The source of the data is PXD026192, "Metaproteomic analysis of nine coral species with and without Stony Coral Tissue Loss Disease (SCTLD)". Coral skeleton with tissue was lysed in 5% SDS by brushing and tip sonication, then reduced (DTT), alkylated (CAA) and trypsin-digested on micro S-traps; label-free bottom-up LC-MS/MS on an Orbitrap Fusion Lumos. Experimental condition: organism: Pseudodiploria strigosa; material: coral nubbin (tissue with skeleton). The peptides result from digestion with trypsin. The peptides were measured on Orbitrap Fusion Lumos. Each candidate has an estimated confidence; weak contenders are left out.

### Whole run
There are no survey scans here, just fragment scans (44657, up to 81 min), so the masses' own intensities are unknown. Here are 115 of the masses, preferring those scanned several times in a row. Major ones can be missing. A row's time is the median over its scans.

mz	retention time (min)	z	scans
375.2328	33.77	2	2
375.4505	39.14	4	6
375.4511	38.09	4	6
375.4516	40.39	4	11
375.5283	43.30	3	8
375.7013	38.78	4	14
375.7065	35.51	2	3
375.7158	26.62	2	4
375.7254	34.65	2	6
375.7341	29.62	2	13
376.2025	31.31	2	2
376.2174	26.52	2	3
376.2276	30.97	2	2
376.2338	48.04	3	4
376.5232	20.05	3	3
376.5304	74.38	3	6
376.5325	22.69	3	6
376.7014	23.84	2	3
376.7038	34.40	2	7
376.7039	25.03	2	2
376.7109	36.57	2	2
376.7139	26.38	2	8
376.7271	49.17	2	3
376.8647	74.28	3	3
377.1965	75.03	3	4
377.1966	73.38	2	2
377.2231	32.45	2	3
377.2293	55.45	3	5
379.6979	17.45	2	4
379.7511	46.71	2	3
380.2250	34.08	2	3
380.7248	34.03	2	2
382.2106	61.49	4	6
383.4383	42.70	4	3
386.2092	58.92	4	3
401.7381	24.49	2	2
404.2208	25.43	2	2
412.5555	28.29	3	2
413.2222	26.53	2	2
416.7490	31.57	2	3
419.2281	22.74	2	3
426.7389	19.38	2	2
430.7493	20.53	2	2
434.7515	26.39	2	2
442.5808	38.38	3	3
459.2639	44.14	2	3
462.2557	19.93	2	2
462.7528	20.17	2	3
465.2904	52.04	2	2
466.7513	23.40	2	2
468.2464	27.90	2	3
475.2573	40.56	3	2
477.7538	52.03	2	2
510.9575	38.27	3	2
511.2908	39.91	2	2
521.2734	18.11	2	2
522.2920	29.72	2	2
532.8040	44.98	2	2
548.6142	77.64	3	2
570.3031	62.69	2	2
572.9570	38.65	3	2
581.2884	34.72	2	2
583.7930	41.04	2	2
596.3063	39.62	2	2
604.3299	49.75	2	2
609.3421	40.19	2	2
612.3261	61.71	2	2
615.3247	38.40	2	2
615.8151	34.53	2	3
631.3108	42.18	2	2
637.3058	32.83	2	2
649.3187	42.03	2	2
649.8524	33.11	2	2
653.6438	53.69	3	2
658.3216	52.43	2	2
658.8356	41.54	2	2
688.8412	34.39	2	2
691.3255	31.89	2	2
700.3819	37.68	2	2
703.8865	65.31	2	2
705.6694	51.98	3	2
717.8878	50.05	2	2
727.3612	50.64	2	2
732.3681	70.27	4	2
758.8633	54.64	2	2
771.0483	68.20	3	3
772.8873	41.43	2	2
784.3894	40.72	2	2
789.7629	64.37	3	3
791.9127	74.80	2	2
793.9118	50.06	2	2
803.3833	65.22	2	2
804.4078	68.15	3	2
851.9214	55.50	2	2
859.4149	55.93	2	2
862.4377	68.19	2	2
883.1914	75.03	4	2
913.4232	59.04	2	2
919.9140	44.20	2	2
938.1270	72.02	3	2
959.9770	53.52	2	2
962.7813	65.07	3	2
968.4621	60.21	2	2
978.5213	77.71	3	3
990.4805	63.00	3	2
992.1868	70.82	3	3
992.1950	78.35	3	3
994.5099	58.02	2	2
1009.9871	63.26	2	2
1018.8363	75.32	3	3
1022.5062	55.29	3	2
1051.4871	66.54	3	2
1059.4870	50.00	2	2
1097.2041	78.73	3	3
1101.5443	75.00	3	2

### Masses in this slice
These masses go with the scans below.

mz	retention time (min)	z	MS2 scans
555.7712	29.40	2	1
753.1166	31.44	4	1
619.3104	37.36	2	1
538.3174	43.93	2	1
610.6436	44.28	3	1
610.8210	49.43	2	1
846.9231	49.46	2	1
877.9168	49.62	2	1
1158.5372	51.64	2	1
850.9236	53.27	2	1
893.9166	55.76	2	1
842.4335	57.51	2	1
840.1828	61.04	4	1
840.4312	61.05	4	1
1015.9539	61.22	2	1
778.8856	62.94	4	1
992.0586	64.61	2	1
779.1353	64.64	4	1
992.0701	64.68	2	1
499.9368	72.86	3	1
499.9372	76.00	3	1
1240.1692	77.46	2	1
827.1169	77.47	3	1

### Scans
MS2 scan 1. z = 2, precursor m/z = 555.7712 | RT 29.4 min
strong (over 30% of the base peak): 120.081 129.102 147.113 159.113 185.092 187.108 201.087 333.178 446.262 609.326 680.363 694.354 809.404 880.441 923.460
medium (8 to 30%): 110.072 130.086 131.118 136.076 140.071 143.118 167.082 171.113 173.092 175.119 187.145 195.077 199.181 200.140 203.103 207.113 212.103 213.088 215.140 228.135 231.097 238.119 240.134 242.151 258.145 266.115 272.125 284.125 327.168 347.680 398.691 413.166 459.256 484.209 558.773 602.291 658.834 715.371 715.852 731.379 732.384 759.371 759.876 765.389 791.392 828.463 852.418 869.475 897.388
Candidates: no confident match

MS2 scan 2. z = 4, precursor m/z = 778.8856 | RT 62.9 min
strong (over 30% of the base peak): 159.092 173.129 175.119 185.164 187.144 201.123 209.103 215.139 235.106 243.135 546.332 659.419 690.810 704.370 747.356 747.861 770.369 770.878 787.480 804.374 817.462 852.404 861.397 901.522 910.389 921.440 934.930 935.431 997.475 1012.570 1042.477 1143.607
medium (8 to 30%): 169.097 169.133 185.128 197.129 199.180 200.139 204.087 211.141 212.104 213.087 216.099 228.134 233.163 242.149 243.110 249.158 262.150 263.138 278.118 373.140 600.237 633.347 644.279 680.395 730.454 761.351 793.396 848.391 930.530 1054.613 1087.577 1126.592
Candidates:
#1 HAETELNDARDQINNFTNQNGALAATKR - 99%
Annotated peaks:
mz,ion
175.119,y1
901.522,y9
659.419,y6
787.480,y8
861.397,b15²⁺
209.103,b2
546.332,y5
804.374,b14²⁺
215.139,internal EL-CO
935.431,b16²⁺ M+1
1042.477,b18²⁺
747.861,b13²⁺ M+1
747.356,b13²⁺
934.930,b16²⁺
690.810,b12²⁺
910.389,b8
243.135,internal EL
228.134,internal LN
242.149,internal QI
1126.592,y11-NH3
185.128,internal AL
200.139,internal LN-CO
216.099,internal TN
243.110,internal NQ
730.454,y7

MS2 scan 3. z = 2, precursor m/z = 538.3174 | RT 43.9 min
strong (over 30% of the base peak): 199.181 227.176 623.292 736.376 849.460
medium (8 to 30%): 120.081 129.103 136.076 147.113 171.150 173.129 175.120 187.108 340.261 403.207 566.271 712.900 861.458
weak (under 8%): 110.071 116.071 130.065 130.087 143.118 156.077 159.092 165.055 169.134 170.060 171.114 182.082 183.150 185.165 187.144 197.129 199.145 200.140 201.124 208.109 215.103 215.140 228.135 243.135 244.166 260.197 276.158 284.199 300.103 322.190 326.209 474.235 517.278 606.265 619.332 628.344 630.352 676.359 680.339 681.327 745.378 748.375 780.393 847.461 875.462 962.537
Candidates:
#1 LLLIGYGGNR - 99%
Annotated peaks:
mz,ion
623.292,y6
227.176,b2
849.460,y8
199.181,a2
736.376,y7
136.076,Y immonium
175.120,y1
340.261,b3
566.271,y5
403.207,y4
962.537,y9
606.265,y6-NH3
171.114,internal IG
284.199,internal LIG
143.118,internal IG-CO

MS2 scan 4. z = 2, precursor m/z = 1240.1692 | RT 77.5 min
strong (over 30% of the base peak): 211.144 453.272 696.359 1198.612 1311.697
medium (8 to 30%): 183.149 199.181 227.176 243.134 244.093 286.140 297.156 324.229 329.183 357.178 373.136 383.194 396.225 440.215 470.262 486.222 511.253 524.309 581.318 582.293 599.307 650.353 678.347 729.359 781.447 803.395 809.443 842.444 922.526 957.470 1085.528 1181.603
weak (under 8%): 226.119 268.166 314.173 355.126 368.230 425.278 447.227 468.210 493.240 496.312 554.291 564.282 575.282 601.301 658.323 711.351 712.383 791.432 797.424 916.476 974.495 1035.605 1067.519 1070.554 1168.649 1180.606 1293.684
Candidates:
#1 AGPAVDAFIEQVLPLLEAGDIIID - 45%
#2 AGPAVDAFIEQLVPLLEAGDIIID - 30%
Annotated peaks, taking the likeliest candidate:
mz,ion
453.272,internal PLLE
1198.612,b12
1311.697,b13
324.229,internal LPL
842.444,b9
729.359,b8
524.309,internal PLLEA
357.178,internal EQV
470.262,internal IEQV
383.194,internal PAVD
582.293,b7
244.093,internal AGD
396.225,b5
511.253,b6
1181.603,b12-H2O M+1
297.156,b4
286.140,internal AVD
373.136,internal EAGD
1180.606,b12-H2O
493.240,b6-H2O
1293.684,b13-H2O
368.230,a5
226.119,b3
554.291,a7
314.173,internal LEA
711.351,b8-H2O
601.301,internal PAVDAF
447.227,internal DAFI
564.282,b7-H2O
268.166,internal PAV
1168.649,y11

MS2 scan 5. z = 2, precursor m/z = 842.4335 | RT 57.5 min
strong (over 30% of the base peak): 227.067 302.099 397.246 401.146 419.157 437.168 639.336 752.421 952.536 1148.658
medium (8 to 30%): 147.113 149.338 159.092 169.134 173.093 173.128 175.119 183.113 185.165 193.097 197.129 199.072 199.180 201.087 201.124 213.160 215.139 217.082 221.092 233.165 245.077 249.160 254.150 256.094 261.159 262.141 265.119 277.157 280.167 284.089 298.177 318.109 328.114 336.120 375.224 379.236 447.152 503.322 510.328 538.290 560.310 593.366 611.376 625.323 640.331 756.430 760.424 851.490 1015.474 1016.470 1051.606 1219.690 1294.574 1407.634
Candidates:
#1 EDGYAPVTVITYLDK - 99%
Annotated peaks:
mz,ion
1148.658,y10
397.246,internal PVTV
227.067,b2-H2O
639.336,y5
952.536,y8
302.099,b3
752.421,y6
298.177,internal PVT
1219.690,y11
336.120,internal DGY
147.113,y1
284.089,b3-H2O
262.141,y2
851.490,y7
510.328,internal PVTVI
280.167,internal PVT-H2O
447.152,b4-H2O
538.290,y4
375.224,y3
1051.606,y9
611.376,internal PVTVIT
245.077,b2
217.082,a2

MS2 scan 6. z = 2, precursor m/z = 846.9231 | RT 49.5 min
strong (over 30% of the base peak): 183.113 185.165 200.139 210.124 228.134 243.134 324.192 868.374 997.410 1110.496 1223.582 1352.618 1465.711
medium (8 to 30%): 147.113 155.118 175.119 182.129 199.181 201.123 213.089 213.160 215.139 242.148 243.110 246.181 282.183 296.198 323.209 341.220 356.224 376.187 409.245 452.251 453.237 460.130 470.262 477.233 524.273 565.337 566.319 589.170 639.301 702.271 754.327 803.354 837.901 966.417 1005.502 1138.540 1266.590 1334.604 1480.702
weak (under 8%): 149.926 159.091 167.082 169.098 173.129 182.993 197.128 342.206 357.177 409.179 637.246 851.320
Candidates:
#1 QVIEILENDDDYVK - 99%
Annotated peaks:
mz,ion
200.139,a2
1110.496,y9
228.134,b2
243.134,internal IE
997.410,y8
1465.711,y12
1352.618,y11
1223.582,y10
185.165,internal VI-CO
868.374,y7
210.124,b2-H2O
324.192,b3-NH3
452.251,b4-H2O
147.113,y1
639.301,y5
215.139,internal IE-CO
453.237,b4-NH3
341.220,b3
213.160,internal VI
470.262,b4
409.245,y3
524.273,y4
246.181,y2
460.130,internal NDDD
323.209,b3-H2O
565.337,b5-H2O
754.327,y6
1266.590,b11-H2O
1334.604,y11-H2O
566.319,b5-NH3
357.177,internal LEN
342.206,internal VIE

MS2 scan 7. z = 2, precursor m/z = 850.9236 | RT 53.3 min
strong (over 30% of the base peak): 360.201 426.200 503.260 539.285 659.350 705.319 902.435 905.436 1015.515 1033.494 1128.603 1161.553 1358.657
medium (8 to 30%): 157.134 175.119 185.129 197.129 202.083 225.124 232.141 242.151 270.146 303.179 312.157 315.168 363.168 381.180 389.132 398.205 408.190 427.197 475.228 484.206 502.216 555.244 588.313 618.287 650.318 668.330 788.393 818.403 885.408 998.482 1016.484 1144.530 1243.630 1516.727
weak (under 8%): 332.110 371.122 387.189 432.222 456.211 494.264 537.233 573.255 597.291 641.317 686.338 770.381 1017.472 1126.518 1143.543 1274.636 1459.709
Candidates:
#1 KAN(deam)EVGPWISANEER - 40%
#2 KANEVGPWISANEER via the M+1 peak - 25%
Annotated peaks, taking the likeliest candidate:
mz,ion
705.319,y6
426.200,b4-H2O
818.403,y7
175.119,y1
618.287,y5
315.168,b3

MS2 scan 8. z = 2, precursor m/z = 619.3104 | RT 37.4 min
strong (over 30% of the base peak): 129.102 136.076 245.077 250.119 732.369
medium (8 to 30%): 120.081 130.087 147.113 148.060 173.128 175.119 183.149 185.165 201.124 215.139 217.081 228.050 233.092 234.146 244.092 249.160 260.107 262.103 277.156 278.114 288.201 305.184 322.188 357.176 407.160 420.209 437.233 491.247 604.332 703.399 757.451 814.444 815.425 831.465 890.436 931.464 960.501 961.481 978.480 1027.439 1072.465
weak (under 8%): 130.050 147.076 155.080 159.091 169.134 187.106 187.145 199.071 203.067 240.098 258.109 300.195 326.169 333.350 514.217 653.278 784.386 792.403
Candidates:
#1 NYEQVLADASK - 99%
Annotated peaks:
mz,ion
136.076,Y immonium
250.119,a2
129.102,y1-H2O
960.501,y9
147.113,y1
703.399,y7
604.332,y6
278.114,b2
491.247,y5
305.184,y3
420.209,y4
260.107,b2-H2O
357.176,internal EQV
407.160,b3
831.465,y8
130.087,y1-NH3
234.146,y2
258.109,internal ADA

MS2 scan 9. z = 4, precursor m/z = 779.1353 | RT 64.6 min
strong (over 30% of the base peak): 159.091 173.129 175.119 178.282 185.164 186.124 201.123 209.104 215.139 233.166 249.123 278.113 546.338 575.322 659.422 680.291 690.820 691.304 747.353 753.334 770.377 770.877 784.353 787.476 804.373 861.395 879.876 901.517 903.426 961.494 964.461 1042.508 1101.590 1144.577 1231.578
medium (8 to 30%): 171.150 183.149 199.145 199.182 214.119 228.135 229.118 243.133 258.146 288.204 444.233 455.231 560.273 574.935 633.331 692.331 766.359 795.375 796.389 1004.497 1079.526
Candidates:
#1 HAETELNDARDQINNFTNQNGALAATKR via the M+1 peak - 70%
#2 HAETELNDARDQINNFTNQN(deam)GALAATKR - 10%
#3 HAETELNDARDQINNFTN(deam)QNGALAATKR - 5%
Annotated peaks, taking the likeliest candidate:
mz,ion
175.119,y1
901.517,y9
861.395,b15²⁺
546.338,y5
787.476,y8
804.373,b14²⁺
747.353,b13²⁺
659.422,y6
690.820,b12²⁺
209.104,b2
795.375,b7
560.273,b10-H2O²⁺

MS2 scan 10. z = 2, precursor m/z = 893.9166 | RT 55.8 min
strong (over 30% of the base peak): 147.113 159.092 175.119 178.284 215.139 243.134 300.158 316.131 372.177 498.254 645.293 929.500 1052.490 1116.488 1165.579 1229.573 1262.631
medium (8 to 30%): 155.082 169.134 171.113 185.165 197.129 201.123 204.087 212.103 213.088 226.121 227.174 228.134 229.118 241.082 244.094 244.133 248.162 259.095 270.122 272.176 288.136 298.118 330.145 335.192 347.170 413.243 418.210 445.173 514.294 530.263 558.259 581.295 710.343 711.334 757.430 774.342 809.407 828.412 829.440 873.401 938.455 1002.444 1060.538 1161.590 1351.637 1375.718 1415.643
Candidates:
#1 LEEWLNEVEM(ox)YSTK - 99%
Annotated peaks:
mz,ion
243.134,b2
215.139,a2
159.092,W immonium
372.177,b3
1116.488,y9
1052.490,y9-CH4SO
498.254,y4
1165.579,y10-CH4SO
1229.573,y10
645.293,y5
147.113,y1
581.295,y5-CH4SO
335.192,y3
774.342,y6
873.401,y7
1415.643,y11
445.173,internal EEW
530.263,a4
558.259,b4
809.407,y7-CH4SO
248.162,y2
1002.444,y8

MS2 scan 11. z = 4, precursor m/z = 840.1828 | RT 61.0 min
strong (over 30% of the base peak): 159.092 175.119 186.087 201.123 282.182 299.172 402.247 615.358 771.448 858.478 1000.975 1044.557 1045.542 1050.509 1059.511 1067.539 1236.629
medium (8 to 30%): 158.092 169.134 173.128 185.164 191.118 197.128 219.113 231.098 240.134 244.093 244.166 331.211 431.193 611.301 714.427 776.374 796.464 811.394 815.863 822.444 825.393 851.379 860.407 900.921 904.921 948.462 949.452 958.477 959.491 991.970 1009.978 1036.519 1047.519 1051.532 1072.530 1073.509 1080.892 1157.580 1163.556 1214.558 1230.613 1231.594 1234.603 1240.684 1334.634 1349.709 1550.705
Candidates:
#1 LSVAPSSTHGWIIGEHGDSSVPVWSGVNVAGVR - 90%
Annotated peaks:
mz,ion
858.478,y9
1044.557,y10
159.092,W immonium
771.448,y8
175.119,y1
615.358,y6
1050.509,b21-H2O²⁺
282.182,b3-H2O
1059.511,b21²⁺
1000.975,b20-H2O²⁺
201.123,b2
402.247,y4
1236.629,b12
169.134,internal VP-CO
1157.580,b23²⁺
1240.684,y12
173.128,a2
197.128,internal VP
714.427,y7
1009.978,b20²⁺
1349.709,b13
331.211,y3
158.092,y1-NH3
1230.613,y24-H2O²⁺

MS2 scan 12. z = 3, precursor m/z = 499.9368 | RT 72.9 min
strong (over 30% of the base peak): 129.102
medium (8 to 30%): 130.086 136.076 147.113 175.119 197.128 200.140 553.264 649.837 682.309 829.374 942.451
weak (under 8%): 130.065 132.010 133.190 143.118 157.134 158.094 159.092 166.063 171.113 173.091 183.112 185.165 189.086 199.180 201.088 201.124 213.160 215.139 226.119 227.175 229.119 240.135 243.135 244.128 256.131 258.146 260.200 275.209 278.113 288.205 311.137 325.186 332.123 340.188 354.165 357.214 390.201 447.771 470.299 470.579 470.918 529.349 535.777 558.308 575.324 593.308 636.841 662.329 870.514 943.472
Candidates:
#1 AKLDKLFEYNEK - 99%
Annotated peaks:
mz,ion
129.102,y1-H2O
829.374,y6
136.076,Y immonium
682.309,y5
147.113,y1
553.264,y4
942.451,y7
200.140,b2
130.086,y1-NH3
649.837,y10²⁺
183.112,b2-NH3
535.777,y8²⁺
258.146,y2-H2O
390.201,y3
357.214,internal KLD
470.299,internal LDKL
130.065,y2-NH3²⁺

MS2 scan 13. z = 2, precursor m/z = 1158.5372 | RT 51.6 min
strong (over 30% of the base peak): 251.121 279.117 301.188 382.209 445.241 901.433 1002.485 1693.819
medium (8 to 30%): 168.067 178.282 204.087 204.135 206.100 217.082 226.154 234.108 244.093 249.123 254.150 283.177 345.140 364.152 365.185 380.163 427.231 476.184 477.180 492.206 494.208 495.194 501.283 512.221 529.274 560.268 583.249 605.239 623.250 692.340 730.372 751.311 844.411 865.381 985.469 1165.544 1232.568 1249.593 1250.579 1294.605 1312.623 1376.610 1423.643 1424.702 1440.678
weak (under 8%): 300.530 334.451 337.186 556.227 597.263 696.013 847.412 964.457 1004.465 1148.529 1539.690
Candidates:
#1 MFTDQPGVQFYTGNGLDGSPGK - 99%
Annotated peaks:
mz,ion
301.188,y3
279.117,b2
251.121,a2
1693.819,y17
1002.485,y11
445.241,y5
901.433,y10
382.209,internal QPGV
1165.544,y12
1312.623,y13
345.140,internal TDQ
560.268,y6
254.150,internal PGV
495.194,b4
730.372,y8
529.274,internal PGVQF
623.250,b5
217.082,internal TD
204.135,y2
1423.643,y14-NH3
244.093,internal DQ
380.163,b3
1440.678,y14
283.177,y3-H2O
477.180,b4-H2O
692.340,internal PGVQFY
249.123,internal FT
605.239,b5-H2O
364.152,internal FTD
492.206,internal FTDQ
427.231,y5-H2O
844.411,y9
1294.605,y13-H2O
1148.529,y12-NH3
847.412,y17²⁺

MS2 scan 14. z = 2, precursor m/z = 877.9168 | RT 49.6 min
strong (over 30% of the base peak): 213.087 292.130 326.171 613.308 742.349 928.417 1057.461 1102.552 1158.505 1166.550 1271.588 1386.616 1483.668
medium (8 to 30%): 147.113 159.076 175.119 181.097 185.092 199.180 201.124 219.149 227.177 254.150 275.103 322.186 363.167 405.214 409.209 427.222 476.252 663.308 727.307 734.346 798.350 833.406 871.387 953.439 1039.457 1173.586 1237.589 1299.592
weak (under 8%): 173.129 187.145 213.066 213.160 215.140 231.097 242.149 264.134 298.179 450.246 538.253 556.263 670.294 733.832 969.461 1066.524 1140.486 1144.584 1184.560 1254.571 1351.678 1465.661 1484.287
Candidates:
#1 ASIPDLTEGEEYQFR - 99%
Annotated peaks:
mz,ion
1158.505,y9
213.087,internal PD
928.417,y7
1483.668,y12
292.130,internal YQ
1057.461,y8
1271.588,y10
326.171,internal IPD
1386.616,y11
742.349,y5
613.308,y4
185.092,internal PD-CO
175.119,y1
871.387,y6
254.150,b3-H2O
1039.457,y8-H2O
322.186,y2
201.124,internal SI
159.076,b2
231.097,internal TE
556.263,internal PDLTE
215.140,internal LT
450.246,y3
187.145,internal LT-CO
733.832,y12-NH3²⁺
264.134,internal YQ-CO
173.129,internal SI-CO
1140.486,y9-H2O
1465.661,y12-H2O
1254.571,y10-NH3

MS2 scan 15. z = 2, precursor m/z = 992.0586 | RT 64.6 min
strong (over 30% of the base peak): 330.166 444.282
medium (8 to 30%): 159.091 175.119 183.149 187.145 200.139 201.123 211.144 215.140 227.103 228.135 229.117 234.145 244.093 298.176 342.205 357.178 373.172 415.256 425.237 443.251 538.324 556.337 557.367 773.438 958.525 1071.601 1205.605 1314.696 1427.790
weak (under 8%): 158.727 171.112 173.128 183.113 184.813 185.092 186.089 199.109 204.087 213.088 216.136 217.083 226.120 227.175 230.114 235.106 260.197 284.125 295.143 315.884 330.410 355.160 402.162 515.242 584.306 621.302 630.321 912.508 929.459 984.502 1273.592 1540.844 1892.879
Candidates:
#1 TLDIILNEIGQTN(deam)IPISK - 95%
Annotated peaks:
mz,ion
444.282,y4
330.166,b3
234.145,y2
443.251,b4
187.145,a2
215.140,b2
958.525,y9
183.149,internal IP-CO
1314.696,y12
1071.601,y10
228.135,internal LN
557.367,y5
556.337,b5
1427.790,y13
200.139,internal LN-CO
425.237,b4-H2O
211.144,internal IP
342.205,internal LDI
201.123,internal IS
415.256,a4
298.176,internal PIS
357.178,internal LNE
244.093,internal NE
229.117,internal LD
538.324,b5-H2O
773.438,y7
230.114,internal QT
1540.844,y14
912.508,b8
173.128,internal IS-CO
216.136,y2-H2O
217.083,internal TN(deam)
227.175,internal II
186.089,internal GQ
402.162,internal GQTN(deam)
171.112,internal IG
183.113,internal IS-H2O

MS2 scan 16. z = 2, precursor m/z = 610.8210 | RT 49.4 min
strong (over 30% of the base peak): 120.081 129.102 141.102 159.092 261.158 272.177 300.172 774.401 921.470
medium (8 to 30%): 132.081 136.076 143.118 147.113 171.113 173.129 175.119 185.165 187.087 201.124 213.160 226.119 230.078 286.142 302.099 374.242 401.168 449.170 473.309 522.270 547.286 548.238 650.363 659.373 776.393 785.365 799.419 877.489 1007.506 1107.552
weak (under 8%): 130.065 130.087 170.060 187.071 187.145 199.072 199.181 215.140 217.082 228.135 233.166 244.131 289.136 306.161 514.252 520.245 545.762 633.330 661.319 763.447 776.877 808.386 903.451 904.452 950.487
Candidates:
#1 IWFDGEVLNK - 99%
Annotated peaks:
mz,ion
921.470,y8
129.102,y1-H2O
272.177,a2
774.401,y7
300.172,b2
120.081,F immonium
261.158,y2
159.092,W immonium
374.242,y3
659.373,y6
1107.552,y9
185.165,internal VL-CO
147.113,y1
473.309,y4
449.170,internal FDGE
401.168,internal DGEV
302.099,internal DGE
213.160,internal VL
286.142,internal GEV
244.131,y2-NH3
904.452,y8-NH3
903.451,y8-H2O
545.762,y9-NH3²⁺
228.135,internal LN
187.071,internal GE
130.087,y1-NH3

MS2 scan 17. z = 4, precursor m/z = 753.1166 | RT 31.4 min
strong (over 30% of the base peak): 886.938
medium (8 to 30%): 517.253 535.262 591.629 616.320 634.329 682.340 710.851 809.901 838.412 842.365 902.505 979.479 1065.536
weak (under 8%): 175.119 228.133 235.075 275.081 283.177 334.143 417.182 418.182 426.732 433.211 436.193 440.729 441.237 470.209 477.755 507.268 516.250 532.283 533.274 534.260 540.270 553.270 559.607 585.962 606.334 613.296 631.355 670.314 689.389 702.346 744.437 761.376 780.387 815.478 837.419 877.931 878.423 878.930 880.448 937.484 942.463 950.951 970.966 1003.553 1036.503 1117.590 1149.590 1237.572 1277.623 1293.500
Candidates:
#1 GDPGKDGSAGPIGQPGPTGPSGERGPP(ox)GPP(ox)GAR - 30%
Annotated peaks:
mz,ion
886.938,y19²⁺
591.629,y19³⁺
838.412,y18²⁺
809.901,y17²⁺
710.851,y15²⁺
682.340,y14²⁺
979.479,y21²⁺
842.365,b10
878.930,y19-NH3²⁺ M+1
761.376,y16²⁺
878.423,y19-NH3²⁺
1237.572,b14
540.270,y17³⁺
970.966,y21-NH3²⁺
942.463,y20-NH3²⁺
175.119,y1
837.419,y9
283.177,internal PGK
877.931,y19-H2O²⁺
553.270,y6-NH3
470.209,b11²⁺

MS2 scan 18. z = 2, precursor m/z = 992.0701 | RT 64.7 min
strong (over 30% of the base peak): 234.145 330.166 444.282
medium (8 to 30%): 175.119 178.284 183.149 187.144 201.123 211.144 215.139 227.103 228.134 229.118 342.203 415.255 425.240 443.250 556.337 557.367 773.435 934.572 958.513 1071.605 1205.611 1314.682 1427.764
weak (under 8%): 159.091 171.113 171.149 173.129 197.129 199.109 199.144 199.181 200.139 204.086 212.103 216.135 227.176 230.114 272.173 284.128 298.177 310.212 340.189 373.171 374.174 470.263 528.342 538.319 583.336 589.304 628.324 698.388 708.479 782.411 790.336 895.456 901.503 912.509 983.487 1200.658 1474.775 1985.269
The same precursor as scan 15 and at about the same time. Shared peaks include scan 15's y2, y4, y5, y7, y9, y10, y12 and y13.
Candidates:
#1 TLDIILNEIGQTN(deam)IPISK - 85%
Annotated peaks:
mz,ion
444.282,y4
330.166,b3
234.145,y2
443.250,b4
958.513,y9
215.139,b2
187.144,a2
201.123,internal IS
1427.764,y13
183.149,internal IP-CO
1314.682,y12
557.367,y5
415.255,a4
229.118,internal LD
556.337,b5
425.240,b4-H2O
211.144,internal IP
342.203,internal LDI
1071.605,y10
228.134,internal LN
773.435,y7
200.139,internal LN-CO
470.263,internal ILNE
298.177,internal PIS
197.129,b2-H2O
230.114,internal QT
912.509,b8
227.176,internal II
1200.658,y11
199.181,internal II-CO
538.319,b5-H2O
901.503,y8
212.103,internal QT-H2O
216.135,y2-H2O
173.129,internal IS-CO
528.342,a5
171.113,internal IG

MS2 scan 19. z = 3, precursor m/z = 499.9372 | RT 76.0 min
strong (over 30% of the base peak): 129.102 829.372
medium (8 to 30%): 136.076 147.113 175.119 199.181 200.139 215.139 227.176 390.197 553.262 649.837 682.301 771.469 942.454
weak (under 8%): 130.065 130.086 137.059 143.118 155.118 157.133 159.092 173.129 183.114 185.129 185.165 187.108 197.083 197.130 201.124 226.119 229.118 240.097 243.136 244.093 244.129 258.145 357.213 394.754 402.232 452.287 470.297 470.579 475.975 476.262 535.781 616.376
The same precursor as scan 12, but 3 min later. Shared peaks include that scan's y1, y3, y4, y5, y6, y7, y8²⁺ and y10²⁺.
Candidates:
#1 AKLDKLFEYNEK - 99%
Annotated peaks:
mz,ion
129.102,y1-H2O
829.372,y6
136.076,Y immonium
942.454,y7
553.262,y4
147.113,y1
200.139,b2
682.301,y5
649.837,y10²⁺
390.197,y3
357.213,internal KLD
535.781,y8²⁺
183.114,b2-NH3
258.145,y2-H2O
130.086,y1-NH3
470.297,internal LDKL

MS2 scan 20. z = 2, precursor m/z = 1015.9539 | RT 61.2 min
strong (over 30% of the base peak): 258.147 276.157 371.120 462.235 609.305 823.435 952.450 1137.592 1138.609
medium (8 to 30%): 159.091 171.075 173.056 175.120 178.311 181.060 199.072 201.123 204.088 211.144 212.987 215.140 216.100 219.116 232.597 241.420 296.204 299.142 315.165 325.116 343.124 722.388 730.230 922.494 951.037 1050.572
Candidates:
#1 ESGDEDNFSQVTLFWEK - 99%
Annotated peaks:
mz,ion
462.235,y3
609.305,y4
823.435,y6
276.157,y2
258.147,y2-H2O
371.120,b4-H2O
1137.592,y9
722.388,y5
173.056,internal GD
215.140,internal TL
922.494,y7
1050.572,y8
216.100,internal SQ
159.091,W immonium
199.072,b2-H2O
315.165,internal SQV
201.123,internal VT

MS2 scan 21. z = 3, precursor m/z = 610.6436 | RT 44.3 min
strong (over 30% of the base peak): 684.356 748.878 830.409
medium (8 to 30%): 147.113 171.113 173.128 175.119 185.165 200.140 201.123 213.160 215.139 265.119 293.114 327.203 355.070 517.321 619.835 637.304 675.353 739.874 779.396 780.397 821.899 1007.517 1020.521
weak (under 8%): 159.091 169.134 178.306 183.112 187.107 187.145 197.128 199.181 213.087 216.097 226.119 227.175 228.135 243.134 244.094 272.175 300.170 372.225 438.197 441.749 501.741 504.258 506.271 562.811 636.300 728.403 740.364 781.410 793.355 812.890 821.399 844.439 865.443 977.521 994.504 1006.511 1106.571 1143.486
Candidates:
#1 AVYEENLEHLDSVRR - 99%
Annotated peaks:
mz,ion
830.409,y13²⁺
748.878,y12²⁺
684.356,y11²⁺
175.119,y1
619.835,y10²⁺
293.114,internal YE
215.139,internal LE-CO
171.113,b2
739.874,y12-H2O²⁺
265.119,internal YE-CO
517.321,y4
821.899,y13-NH3²⁺
675.353,y11-H2O²⁺
200.140,internal NL-CO
441.749,y7²⁺
740.364,y12-NH3²⁺
506.271,y8²⁺
228.135,internal NL
243.134,internal LE
821.399,y13-H2O²⁺
562.811,y9²⁺
728.403,y6-NH3
216.097,internal EN-CO
244.094,internal EN
187.107,internal SV
994.504,y8-NH3

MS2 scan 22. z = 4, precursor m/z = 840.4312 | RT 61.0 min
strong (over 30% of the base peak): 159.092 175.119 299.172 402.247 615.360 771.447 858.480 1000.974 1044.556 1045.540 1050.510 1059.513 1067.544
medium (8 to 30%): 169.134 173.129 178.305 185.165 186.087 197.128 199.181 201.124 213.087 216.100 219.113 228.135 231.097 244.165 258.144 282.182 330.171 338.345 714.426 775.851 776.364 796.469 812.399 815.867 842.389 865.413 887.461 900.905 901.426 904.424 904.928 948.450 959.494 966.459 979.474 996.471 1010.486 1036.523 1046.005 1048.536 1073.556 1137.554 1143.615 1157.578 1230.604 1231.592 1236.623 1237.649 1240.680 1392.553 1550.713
Candidates:
#1 LSVAPSSTHGWIIGEHGDSSVPVWSGVNVAGVR via the M+1 peak - 90%
Annotated peaks:
mz,ion
858.480,y9
159.092,W immonium
771.447,y8
1044.556,y10
1050.510,b21-H2O²⁺
1059.513,b21²⁺
175.119,y1
615.360,y6
1000.974,b20-H2O²⁺
402.247,y4
201.124,b2
197.128,internal VP
169.134,internal VP-CO
282.182,b3-H2O
714.426,y7
1157.578,b23²⁺
173.129,a2
1240.680,y12
228.135,internal VAG
966.459,b19²⁺
258.144,internal SVA

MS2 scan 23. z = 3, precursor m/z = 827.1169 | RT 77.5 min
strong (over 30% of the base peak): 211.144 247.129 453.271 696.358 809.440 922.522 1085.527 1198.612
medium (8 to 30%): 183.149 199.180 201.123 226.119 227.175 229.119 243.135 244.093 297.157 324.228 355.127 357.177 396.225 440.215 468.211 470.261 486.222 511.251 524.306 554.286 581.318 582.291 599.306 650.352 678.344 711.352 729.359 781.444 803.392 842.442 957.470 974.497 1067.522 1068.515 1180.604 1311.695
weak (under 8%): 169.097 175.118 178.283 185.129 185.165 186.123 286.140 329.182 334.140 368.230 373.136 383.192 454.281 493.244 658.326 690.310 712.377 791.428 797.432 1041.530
Candidates:
#1 AGPAVDAFIEQLVPLLEAGDIIID - 75%
#2 AGPAVDAFIEQVLPLLEAGDIIID - 15%
Annotated peaks, taking the likeliest candidate:
mz,ion
247.129,y2
453.271,internal PLLE
729.359,b8
1311.695,b13
324.228,internal PLL
842.442,b9
357.177,internal AVDA
396.225,b5
524.306,internal PLLEA
244.093,internal AGD
582.291,b7
297.157,b4
229.119,y2-H2O
470.261,internal EQLV
511.251,b6
226.119,b3
711.352,b8-H2O
368.230,a5
286.140,internal AVD
373.136,internal EAGD
383.192,internal PAVD
334.140,internal DAF
493.244,b6-H2O

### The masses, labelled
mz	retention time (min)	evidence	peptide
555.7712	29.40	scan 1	unknown
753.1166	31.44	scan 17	GDPGKDGSAGPIGQPGPTGPSGERGPP(ox)GPP(ox)GAR (only a guess)
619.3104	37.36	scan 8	NYEQVLADASK
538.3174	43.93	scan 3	LLLIGYGGNR
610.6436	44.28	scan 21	AVYEENLEHLDSVRR
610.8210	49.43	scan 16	IWFDGEVLNK
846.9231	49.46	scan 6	QVIEILENDDDYVK
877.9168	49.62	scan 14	ASIPDLTEGEEYQFR
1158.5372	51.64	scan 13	MFTDQPGVQFYTGNGLDGSPGK
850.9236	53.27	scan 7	KAN(deam)EVGPWISANEER (only a guess)
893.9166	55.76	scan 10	LEEWLNEVEM(ox)YSTK
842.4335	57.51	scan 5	EDGYAPVTVITYLDK
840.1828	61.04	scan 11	LSVAPSSTHGWIIGEHGDSSVPVWSGVNVAGVR
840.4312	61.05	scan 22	LSVAPSSTHGWIIGEHGDSSVPVWSGVNVAGVR via the M+1 peak
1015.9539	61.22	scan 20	ESGDEDNFSQVTLFWEK
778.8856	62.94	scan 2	HAETELNDARDQINNFTNQNGALAATKR
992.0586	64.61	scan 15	TLDIILNEIGQTN(deam)IPISK
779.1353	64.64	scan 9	HAETELNDARDQINNFTNQNGALAATKR via the M+1 peak (uncertain)
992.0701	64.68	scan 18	TLDIILNEIGQTN(deam)IPISK
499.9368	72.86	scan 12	AKLDKLFEYNEK
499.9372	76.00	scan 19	AKLDKLFEYNEK
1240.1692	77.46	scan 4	AGPAVDAFIEQVLPLLEAGDIIID (only a guess)
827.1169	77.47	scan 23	AGPAVDAFIEQLVPLLEAGDIIID (uncertain)